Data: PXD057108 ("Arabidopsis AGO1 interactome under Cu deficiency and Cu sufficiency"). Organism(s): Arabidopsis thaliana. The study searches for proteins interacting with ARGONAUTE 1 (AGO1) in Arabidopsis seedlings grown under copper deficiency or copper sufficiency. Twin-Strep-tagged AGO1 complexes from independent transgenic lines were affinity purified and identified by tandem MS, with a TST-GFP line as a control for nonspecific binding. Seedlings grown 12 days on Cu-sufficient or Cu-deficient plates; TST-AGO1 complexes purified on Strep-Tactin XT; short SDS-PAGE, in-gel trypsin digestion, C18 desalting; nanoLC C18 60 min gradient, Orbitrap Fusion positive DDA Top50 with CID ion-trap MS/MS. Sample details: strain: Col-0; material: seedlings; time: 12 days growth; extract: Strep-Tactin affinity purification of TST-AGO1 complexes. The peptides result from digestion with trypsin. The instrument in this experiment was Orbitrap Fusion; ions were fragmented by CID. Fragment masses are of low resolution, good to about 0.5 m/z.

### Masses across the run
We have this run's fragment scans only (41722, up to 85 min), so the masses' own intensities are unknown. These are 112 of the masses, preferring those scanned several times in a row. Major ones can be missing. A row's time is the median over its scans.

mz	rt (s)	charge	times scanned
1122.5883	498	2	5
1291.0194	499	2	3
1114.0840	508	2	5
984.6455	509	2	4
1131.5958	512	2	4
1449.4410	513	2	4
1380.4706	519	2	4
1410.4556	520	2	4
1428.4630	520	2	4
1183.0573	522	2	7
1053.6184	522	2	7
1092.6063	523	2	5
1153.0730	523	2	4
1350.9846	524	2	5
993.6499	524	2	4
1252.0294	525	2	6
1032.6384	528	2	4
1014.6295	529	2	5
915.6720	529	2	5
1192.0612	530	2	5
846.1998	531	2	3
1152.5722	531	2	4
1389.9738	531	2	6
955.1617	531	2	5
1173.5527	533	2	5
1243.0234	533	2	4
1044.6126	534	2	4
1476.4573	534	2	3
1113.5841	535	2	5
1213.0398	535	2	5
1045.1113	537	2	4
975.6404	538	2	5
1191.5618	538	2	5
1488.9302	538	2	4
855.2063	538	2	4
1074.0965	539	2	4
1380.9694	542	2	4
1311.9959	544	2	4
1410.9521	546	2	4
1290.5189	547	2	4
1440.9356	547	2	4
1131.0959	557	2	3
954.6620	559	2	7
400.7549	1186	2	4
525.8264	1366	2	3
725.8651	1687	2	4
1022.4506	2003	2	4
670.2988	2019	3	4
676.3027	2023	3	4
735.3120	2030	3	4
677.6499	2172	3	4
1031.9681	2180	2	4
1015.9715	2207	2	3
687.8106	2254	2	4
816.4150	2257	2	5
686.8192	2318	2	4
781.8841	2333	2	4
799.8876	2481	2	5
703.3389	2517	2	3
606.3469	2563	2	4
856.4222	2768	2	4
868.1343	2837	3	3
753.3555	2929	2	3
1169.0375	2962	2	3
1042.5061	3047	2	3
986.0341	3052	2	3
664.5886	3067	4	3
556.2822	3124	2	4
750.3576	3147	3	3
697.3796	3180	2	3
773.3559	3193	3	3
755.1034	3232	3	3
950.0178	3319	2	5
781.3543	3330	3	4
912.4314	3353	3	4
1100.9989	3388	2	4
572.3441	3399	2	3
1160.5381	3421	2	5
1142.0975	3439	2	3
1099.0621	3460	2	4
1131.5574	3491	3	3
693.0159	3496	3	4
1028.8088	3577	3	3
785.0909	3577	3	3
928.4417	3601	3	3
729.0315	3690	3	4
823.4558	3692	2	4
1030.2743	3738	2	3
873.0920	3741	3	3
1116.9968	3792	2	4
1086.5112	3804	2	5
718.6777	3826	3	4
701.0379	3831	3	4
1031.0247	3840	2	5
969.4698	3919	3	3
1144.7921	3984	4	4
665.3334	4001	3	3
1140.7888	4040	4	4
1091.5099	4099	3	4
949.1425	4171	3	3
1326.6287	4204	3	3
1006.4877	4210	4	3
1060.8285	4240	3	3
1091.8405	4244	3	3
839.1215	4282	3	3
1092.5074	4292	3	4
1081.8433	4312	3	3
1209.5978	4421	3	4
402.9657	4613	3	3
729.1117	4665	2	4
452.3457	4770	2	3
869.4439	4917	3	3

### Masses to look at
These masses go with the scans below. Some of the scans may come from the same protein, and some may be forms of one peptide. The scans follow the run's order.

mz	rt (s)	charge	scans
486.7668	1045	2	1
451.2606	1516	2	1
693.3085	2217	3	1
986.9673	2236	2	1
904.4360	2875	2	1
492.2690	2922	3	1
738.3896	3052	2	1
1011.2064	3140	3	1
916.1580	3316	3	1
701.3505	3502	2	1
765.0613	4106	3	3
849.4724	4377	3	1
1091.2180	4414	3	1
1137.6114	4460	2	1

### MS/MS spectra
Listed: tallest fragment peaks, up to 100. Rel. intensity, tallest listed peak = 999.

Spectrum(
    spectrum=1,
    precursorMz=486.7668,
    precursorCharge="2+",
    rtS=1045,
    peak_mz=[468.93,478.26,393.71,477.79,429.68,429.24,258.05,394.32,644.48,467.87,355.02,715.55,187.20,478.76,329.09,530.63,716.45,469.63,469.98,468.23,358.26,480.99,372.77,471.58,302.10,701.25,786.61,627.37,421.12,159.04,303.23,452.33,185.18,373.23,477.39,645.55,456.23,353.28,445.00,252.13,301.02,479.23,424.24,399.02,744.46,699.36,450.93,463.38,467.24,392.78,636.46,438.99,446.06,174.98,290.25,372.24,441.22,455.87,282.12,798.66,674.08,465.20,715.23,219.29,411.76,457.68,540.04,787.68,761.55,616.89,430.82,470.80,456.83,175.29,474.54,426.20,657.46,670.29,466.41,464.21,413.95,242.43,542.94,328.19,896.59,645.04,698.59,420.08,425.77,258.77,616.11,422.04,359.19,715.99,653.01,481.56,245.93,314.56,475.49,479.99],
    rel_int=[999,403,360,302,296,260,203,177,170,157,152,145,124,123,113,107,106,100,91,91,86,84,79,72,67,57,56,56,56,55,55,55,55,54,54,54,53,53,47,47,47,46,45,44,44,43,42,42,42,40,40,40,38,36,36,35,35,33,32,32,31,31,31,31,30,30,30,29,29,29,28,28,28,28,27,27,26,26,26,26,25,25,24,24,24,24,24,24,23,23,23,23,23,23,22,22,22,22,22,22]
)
Putative peptide: DAAANNLKR [99%]
From: Serine/threonine-protein phosphatase 2A 65 kDa regulatory subunit A beta isoform (PP2AA2, Q38950)
Interpreted peaks:
175.29 y1
530.63 y4
644.48 y5
715.55 y6
358.26 y6^2+
786.61 y7
393.71 y7^2+
429.68 y8^2+
187.20 b2
258.05 b3
329.09 b4
798.66 b8
477.79 precursor-H2O^2+
787.68 y7 isotope

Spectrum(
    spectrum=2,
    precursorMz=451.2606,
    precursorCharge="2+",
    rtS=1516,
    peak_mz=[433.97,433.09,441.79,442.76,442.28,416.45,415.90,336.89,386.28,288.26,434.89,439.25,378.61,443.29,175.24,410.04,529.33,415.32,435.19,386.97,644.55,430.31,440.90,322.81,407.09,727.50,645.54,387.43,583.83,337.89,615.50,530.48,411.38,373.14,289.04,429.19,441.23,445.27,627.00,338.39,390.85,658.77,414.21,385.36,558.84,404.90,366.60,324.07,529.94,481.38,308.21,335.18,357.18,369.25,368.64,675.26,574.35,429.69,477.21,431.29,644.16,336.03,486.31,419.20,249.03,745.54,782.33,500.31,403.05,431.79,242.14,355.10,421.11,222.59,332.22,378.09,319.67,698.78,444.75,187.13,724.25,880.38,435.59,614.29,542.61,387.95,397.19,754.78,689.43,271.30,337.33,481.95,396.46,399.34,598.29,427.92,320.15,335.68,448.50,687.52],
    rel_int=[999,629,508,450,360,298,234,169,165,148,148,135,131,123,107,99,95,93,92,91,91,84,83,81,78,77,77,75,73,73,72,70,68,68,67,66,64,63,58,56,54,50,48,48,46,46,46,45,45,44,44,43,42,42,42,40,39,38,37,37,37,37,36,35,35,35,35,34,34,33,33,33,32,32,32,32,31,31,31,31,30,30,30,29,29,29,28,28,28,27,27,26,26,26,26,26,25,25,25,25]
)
Putative peptide: AGEDLKLR [99%]
From: 26S proteasome non-ATPase regulatory subunit 12 homolog A (RPN5A, Q9FIB6) (or a close relative)
Interpreted peaks:
175.24 y1
288.26 y2
416.45 y3
529.33 y4
644.55 y5
322.81 y5^2+
415.90 y7^2+
373.14 b4
486.31 b5
727.50 b7
441.79 precursor-H2O^2+

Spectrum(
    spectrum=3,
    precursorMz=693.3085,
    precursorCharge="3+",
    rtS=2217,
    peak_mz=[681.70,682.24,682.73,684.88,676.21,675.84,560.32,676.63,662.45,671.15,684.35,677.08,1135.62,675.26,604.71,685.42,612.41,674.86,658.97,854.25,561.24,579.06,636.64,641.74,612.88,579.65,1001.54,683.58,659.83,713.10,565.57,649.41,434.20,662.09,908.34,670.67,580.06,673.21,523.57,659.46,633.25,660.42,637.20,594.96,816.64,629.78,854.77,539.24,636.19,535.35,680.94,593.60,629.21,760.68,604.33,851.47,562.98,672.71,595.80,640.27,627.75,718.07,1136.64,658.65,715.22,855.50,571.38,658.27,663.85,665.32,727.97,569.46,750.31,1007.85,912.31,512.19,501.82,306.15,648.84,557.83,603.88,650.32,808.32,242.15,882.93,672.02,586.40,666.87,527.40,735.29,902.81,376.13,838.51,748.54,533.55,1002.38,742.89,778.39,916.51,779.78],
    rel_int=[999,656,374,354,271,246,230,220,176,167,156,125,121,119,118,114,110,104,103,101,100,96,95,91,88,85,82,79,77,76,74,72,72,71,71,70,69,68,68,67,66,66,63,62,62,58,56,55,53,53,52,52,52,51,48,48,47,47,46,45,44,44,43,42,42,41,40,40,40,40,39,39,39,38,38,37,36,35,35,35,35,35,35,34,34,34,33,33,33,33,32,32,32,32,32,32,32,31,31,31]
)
Putative peptide: unassigned

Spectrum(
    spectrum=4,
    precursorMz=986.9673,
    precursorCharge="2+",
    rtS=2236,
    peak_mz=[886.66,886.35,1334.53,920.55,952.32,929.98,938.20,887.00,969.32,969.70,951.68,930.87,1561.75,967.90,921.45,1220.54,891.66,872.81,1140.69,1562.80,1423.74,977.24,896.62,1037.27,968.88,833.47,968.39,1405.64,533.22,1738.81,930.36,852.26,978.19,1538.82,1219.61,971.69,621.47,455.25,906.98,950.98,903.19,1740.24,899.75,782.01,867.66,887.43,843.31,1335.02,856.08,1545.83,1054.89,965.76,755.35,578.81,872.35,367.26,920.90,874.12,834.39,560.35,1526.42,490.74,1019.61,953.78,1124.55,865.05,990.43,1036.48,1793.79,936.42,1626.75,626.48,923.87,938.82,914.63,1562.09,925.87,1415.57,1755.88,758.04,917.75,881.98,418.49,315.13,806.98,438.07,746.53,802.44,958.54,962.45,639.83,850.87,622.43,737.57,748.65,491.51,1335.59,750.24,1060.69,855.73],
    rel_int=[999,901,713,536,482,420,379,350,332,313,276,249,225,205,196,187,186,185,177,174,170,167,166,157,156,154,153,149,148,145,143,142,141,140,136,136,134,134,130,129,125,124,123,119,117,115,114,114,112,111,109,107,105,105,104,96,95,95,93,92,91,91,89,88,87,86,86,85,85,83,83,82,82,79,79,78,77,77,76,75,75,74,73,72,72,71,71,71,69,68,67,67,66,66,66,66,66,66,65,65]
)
Putative peptide: SNPINIDNNASSNVDAEAK [99%]
From: Ethylene-insensitive protein 2 (EIN2, Q9S814)
Interpreted peaks:
418.49 y4
533.22 y5
746.53 y7
833.47 y8
920.55 y9
1219.61 y12
1334.53 y13
1561.75 y15
886.66 y17^2+
1140.69 b11
1626.75 b16
1755.88 b17
621.47 b6-H2O
737.57 b7-NH3
1036.48 b10-NH3
1423.74 b14-NH3
1538.82 b15-NH3
1738.81 b17-NH3
834.39 y8 isotope

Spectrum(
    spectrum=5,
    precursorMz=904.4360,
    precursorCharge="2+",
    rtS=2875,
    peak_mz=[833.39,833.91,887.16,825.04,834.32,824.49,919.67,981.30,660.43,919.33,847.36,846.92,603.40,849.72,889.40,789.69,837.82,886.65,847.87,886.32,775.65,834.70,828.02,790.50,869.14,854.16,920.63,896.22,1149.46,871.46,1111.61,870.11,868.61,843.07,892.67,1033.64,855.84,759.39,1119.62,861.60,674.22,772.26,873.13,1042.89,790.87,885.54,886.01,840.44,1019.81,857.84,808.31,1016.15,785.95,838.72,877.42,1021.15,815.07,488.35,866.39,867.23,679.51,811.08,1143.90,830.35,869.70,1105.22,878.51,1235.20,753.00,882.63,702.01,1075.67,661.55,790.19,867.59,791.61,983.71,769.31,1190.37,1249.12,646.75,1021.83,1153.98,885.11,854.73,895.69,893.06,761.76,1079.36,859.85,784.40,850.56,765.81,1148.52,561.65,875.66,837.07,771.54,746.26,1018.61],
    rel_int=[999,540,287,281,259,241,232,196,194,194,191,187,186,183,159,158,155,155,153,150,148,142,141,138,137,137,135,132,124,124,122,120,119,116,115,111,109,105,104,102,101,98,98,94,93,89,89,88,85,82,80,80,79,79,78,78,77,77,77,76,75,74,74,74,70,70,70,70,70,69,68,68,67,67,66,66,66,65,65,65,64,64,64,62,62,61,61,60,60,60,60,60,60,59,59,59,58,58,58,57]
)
Putative peptide: AAPTSNFTVGSDGPPSFR [99%]
From: Ethylene-insensitive protein 2 (EIN2, Q9S814)
Interpreted peaks:
603.40 y5
660.43 y6
919.67 y9
1018.61 y10
1119.62 y11
833.39 y16^2+
869.14 y17^2+
889.40 b9
1033.64 b11
1148.52 b12
488.35 y4-H2O
871.46 b9-H2O
661.55 y6 isotope
920.63 y9 isotope

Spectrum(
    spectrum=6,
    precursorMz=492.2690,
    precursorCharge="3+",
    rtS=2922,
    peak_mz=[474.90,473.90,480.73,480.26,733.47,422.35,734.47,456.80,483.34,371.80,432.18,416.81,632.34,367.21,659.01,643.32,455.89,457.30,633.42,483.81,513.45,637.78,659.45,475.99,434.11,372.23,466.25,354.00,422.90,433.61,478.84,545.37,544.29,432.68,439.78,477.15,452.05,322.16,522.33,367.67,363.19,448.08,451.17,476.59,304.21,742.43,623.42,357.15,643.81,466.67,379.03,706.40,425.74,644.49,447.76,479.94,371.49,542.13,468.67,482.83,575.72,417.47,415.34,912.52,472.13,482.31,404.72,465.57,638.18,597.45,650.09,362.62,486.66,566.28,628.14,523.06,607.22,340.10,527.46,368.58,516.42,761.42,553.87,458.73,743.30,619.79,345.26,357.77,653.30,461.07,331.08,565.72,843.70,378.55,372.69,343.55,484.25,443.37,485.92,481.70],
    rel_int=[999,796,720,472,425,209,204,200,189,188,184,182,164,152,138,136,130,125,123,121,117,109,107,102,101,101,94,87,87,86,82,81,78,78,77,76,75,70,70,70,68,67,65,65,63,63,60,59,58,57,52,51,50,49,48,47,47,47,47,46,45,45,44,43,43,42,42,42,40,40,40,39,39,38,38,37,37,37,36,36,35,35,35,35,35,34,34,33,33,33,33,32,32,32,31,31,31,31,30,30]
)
Putative peptide: ASSVAQVVTSLQER [99%]
From: ATP synthase subunit alpha, chloroplastic (atpA, P56757)
Interpreted peaks:
304.21 y2
432.18 y3
545.37 y4
632.34 y5
733.47 y6
367.21 y6^2+
416.81 y7^2+
659.01 y12^2+
345.26 b4
544.29 b6
643.32 b7
742.43 b8
371.80 b8^2+
422.35 b9^2+
456.80 b10-H2O^2+
513.45 b11-H2O^2+
734.47 y6 isotope
743.30 b8 isotope

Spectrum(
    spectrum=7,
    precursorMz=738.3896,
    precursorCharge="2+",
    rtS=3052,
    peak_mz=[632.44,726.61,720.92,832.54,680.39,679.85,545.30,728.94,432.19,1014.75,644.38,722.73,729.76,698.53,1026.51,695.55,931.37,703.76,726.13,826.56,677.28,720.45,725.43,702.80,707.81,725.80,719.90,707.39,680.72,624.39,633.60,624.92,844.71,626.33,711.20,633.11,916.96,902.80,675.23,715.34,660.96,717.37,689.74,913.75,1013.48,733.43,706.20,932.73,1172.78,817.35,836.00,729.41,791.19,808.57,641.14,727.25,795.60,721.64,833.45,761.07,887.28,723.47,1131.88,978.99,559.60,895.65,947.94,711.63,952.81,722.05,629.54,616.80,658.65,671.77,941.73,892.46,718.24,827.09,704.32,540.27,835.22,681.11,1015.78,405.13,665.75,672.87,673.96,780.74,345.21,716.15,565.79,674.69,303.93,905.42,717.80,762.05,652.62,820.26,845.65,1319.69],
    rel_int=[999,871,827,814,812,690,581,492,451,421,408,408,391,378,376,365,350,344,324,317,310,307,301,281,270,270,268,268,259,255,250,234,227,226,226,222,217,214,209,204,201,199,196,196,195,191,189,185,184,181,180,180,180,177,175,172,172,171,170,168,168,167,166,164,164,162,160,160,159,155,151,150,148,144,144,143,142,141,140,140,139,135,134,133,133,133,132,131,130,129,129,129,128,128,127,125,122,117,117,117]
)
Against scan 6, this peptide measures about 0.98 Da heavier. Recurring here: that scan's b4, y3, y5 and y6.
Putative peptide: ASSVAQ(+0.98)VVTSLQER [90%]
From: ATP synthase subunit alpha, chloroplastic (atpA, P56757)
Interpreted peaks:
432.19 y3
632.44 y5
733.43 y6
832.54 y7
345.21 b4
644.38 b7
1172.78 b12
626.33 b7-H2O
725.43 b8-H2O
1026.51 b11-H2O
545.30 y4 or b6
931.37 y8 or b10
729.41 precursor-H2O^2+
833.45 y7 isotope

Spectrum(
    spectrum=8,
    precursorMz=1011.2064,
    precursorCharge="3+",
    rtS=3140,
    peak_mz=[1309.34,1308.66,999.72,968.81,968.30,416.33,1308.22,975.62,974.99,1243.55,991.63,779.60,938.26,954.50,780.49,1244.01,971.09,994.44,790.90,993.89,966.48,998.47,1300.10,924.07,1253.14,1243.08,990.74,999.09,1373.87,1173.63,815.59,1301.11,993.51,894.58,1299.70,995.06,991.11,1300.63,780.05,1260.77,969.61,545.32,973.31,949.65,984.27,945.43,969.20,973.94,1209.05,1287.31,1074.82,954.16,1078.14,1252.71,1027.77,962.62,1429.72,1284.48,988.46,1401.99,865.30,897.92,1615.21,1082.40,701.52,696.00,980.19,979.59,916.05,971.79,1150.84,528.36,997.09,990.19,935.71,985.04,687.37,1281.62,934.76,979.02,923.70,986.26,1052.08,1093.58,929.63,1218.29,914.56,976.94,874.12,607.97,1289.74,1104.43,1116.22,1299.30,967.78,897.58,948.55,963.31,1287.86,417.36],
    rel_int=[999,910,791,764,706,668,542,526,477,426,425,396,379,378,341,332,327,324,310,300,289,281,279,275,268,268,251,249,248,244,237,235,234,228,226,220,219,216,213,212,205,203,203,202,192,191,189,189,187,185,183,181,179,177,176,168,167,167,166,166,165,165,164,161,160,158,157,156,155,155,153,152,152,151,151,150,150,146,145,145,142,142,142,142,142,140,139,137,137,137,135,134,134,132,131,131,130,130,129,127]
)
Putative peptide: no peptide assigned

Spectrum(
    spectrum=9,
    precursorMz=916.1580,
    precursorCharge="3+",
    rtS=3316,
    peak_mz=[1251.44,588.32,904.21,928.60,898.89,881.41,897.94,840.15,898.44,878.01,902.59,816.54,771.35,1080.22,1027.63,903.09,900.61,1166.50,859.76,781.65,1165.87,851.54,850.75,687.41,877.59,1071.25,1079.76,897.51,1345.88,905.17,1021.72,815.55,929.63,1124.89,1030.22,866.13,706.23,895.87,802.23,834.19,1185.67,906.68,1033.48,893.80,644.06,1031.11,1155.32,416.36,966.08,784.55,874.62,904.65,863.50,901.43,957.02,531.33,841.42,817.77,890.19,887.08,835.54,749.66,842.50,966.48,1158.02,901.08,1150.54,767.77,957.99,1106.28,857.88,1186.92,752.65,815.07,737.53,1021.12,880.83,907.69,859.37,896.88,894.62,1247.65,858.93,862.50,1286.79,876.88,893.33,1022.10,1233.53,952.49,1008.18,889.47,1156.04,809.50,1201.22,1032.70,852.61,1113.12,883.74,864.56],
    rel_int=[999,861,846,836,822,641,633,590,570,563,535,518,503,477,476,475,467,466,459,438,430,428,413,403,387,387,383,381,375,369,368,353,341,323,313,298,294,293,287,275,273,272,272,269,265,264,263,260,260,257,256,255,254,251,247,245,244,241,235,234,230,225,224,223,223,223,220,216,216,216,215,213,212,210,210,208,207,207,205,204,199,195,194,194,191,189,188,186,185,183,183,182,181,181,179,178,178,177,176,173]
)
Putative peptide: IEQYNREVTIVNTGTVLQVGDGIAR selected as M+1 [90%]
From: ATP synthase subunit alpha, chloroplastic (atpA, P56757)
Interpreted peaks:
416.36 y4
531.33 y5
588.32 y6
687.41 y7
815.55 y8
928.60 y9
1027.63 y10
1185.67 y12
1286.79 y13
644.06 y13^2+
1032.70 b8
1345.88 b11
809.50 b14^2+
966.08 b17^2+
1030.22 b18^2+
1079.76 b19^2+
1165.87 b21^2+
929.63 y9 isotope

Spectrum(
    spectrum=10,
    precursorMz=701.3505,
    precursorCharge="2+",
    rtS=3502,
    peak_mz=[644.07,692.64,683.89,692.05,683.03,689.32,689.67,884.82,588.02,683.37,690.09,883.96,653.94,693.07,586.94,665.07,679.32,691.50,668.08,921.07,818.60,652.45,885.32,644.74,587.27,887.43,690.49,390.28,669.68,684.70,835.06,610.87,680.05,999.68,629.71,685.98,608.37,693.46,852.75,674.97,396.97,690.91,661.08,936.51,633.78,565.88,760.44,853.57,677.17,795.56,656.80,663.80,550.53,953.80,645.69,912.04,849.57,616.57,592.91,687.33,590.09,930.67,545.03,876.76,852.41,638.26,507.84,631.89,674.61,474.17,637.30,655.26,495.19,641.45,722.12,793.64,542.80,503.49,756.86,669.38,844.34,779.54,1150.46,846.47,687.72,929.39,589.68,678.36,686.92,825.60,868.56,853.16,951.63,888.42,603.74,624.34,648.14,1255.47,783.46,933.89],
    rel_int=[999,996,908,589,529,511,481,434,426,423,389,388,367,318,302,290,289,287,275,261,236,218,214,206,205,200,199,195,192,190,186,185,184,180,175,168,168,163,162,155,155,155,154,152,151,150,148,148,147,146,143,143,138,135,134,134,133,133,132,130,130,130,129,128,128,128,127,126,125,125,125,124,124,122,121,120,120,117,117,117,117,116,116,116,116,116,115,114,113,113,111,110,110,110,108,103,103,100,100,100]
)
Putative peptide: ADTDFYSVLGVSK [90%]
From: Uncharacterized protein (C24_LOCUS20762, A0A5S9Y0X2)
Interpreted peaks:
390.28 y4
503.49 y5
689.32 y7
852.41 y8
999.68 y9
1255.47 b12
1150.46 b11-H2O
692.64 precursor-H2O^2+

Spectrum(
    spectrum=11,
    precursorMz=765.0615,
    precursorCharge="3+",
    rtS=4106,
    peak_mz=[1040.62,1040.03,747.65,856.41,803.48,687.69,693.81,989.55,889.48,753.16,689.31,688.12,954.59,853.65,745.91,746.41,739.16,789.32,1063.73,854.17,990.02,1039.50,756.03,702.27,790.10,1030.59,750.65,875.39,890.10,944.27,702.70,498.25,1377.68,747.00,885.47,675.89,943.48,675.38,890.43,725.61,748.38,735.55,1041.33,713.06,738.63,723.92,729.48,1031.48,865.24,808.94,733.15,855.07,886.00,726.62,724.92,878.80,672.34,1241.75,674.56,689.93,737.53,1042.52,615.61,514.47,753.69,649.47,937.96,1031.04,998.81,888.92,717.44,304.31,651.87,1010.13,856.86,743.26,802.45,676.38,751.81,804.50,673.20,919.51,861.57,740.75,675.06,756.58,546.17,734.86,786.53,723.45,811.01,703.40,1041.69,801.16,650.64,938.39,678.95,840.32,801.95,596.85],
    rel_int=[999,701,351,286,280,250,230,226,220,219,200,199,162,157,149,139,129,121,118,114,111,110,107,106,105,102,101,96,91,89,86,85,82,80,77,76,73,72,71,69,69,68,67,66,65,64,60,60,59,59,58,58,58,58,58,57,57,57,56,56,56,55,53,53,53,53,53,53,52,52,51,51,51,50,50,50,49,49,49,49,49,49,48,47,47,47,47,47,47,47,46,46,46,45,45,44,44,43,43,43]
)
Putative peptide: TLTAEAESFLKEGIQEQ(+0.98)LER [80%]; else TLTAEAESFLKEGIQ(+0.98)EQLER [10%]
Too few site-determining ions to place the modification firmly.
From: ATP synthase subunit alpha, chloroplastic (atpA, P56757)
Interpreted peaks (top candidate):
304.31 y2
675.38 y5
789.32 y13^2+
854.17 y14^2+
889.48 y15^2+
989.55 y17^2+
1040.03 y18^2+
693.81 y18^3+
1063.73 b10
1377.68 b13
689.31 b13^2+
498.25 b5-H2O
745.91 y12^2+ or b14^2+
803.48 y6 or b8

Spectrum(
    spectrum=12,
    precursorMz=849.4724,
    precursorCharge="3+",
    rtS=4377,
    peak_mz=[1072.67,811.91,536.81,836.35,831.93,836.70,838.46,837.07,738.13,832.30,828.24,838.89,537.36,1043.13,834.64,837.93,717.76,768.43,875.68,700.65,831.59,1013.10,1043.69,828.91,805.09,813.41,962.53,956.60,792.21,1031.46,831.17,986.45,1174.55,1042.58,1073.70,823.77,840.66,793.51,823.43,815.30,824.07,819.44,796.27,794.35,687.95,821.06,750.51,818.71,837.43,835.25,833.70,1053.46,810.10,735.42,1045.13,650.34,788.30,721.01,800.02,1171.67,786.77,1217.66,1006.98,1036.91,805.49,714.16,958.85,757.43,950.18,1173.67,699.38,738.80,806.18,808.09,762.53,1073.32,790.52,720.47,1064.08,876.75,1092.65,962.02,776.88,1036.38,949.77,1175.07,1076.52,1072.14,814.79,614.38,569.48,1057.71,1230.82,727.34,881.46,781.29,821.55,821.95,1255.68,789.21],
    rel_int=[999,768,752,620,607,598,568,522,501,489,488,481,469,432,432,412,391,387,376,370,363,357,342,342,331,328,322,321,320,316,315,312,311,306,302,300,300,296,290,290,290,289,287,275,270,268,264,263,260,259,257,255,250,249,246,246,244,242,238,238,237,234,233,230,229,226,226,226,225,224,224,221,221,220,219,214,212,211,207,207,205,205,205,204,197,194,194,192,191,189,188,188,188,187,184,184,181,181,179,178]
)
Putative peptide: ISYVDAILGTTLKVPTVDGEVDLK [99%]
From: Uncharacterized protein (C24_LOCUS20762, A0A5S9Y0X2)
Interpreted peaks:
1072.67 y10
1171.67 y11
650.34 y12^2+
808.09 y15^2+
836.35 y16^2+
949.77 y18^2+
1042.58 y20^2+
1173.67 y22^2+
811.91 y23^3+
762.53 b7
875.68 b8
738.13 b14^2+
786.77 b15^2+
757.43 y14^2+ or y7-H2O
876.75 b8 isotope

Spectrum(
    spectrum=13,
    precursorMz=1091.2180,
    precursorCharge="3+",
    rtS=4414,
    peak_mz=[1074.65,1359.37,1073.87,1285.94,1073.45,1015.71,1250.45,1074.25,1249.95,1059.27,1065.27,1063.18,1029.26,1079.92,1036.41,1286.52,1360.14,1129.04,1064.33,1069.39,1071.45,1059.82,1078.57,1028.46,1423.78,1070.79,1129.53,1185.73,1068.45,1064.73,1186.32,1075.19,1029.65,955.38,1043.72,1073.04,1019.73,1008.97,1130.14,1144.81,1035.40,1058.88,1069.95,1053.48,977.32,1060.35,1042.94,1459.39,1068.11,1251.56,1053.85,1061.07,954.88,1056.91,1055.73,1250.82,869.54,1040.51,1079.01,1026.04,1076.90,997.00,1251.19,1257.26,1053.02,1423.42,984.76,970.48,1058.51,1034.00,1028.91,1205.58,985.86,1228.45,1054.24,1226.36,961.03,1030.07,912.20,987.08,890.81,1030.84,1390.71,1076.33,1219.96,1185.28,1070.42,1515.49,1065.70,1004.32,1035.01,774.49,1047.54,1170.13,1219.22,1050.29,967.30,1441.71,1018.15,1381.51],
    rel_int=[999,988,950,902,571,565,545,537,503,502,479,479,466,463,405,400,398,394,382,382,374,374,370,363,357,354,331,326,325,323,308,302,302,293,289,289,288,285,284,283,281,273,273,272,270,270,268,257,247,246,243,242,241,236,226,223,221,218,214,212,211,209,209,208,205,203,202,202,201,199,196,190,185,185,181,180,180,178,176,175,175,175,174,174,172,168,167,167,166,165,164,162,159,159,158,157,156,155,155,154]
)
Putative peptide: LELAQFAELEAFSQFSSDLDKATQNQLAR selected as M+1 [35%]; else LELAQFAELEAFSQFSSDLDKATQN(+0.98)QLAR [15%]; else LELAQFAELEAFSQFSSDLDKATQNQ(+0.98)LAR [10%]; else LELAQFAELEAFSQFSSDLDKATQ(+0.98)NQLAR [10%]; else anything else [30%]
From: ATP synthase subunit alpha, chloroplastic (atpA, P56757), if the peptide is right
Interpreted peaks (top candidate):
954.88 y17^2+
1028.46 y18^2+
1129.04 y20^2+
1185.28 y21^2+
1249.95 y22^2+
1015.71 b9

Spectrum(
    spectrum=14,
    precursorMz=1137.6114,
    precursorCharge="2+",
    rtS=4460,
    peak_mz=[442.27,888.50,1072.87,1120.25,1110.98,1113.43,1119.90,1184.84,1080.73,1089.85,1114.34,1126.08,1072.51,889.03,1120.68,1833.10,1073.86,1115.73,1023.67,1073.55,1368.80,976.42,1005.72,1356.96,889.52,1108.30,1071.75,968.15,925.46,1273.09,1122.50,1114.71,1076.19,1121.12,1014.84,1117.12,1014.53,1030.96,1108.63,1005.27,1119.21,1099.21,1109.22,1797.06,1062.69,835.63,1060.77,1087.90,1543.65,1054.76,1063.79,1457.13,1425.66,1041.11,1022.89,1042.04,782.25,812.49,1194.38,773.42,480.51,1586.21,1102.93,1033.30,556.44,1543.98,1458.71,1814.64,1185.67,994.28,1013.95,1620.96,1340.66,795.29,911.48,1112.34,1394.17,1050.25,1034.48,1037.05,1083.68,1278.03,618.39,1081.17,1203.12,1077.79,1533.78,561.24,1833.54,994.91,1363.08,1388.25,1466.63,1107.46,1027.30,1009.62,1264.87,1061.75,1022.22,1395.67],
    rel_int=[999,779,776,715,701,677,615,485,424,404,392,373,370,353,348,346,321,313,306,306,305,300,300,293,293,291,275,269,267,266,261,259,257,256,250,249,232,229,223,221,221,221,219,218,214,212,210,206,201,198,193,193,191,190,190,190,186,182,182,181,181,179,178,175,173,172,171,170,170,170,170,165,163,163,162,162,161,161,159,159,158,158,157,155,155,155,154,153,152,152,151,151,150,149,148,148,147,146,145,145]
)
Putative peptide: unknown

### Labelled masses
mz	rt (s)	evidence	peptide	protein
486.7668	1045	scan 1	DAAANNLKR	PP2AA2
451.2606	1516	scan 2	AGEDLKLR	RPN5A (or a close relative)
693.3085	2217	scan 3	unknown	-
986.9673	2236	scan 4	SNPINIDNNASSNVDAEAK	EIN2
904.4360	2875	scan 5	AAPTSNFTVGSDGPPSFR	EIN2
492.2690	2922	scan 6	ASSVAQVVTSLQER	atpA
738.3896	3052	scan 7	ASSVAQ(+0.98)VVTSLQER	atpA
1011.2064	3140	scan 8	unknown	-
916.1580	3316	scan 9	IEQYNREVTIVNTGTVLQVGDGIAR selected as M+1	atpA
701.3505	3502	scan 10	ADTDFYSVLGVSK	Uncharacterized protein (A0A5S9Y0X2)
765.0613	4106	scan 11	TLTAEAESFLKEGIQEQ(+0.98)LER (site uncertain)	atpA
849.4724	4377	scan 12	ISYVDAILGTTLKVPTVDGEVDLK	Uncharacterized protein (A0A5S9Y0X2)
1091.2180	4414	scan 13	LELAQFAELEAFSQFSSDLDKATQNQLAR selected as M+1 (only a guess)	atpA, if the peptide is right
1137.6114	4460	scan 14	unknown	-

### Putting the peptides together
- Scans 4 and 5: 2 peptides of Ethylene-insensitive protein 2 (EIN2, Q9S814). These scans cover residues 630-647 and 1037-1055 of its 1294 residues.
- Scans 6, 7, 9 and 11: 3 peptides of ATP synthase subunit alpha, chloroplastic (atpA, P56757). These scans cover residues 17-41, 203-216 and 481-500 of its 507 residues. Scan 13 may belong here too.
- Scans 10 and 12: 2 peptides of Uncharacterized protein (C24_LOCUS20762, A0A5S9Y0X2). These scans cover residues 101-113 and 377-400 of its 466 residues.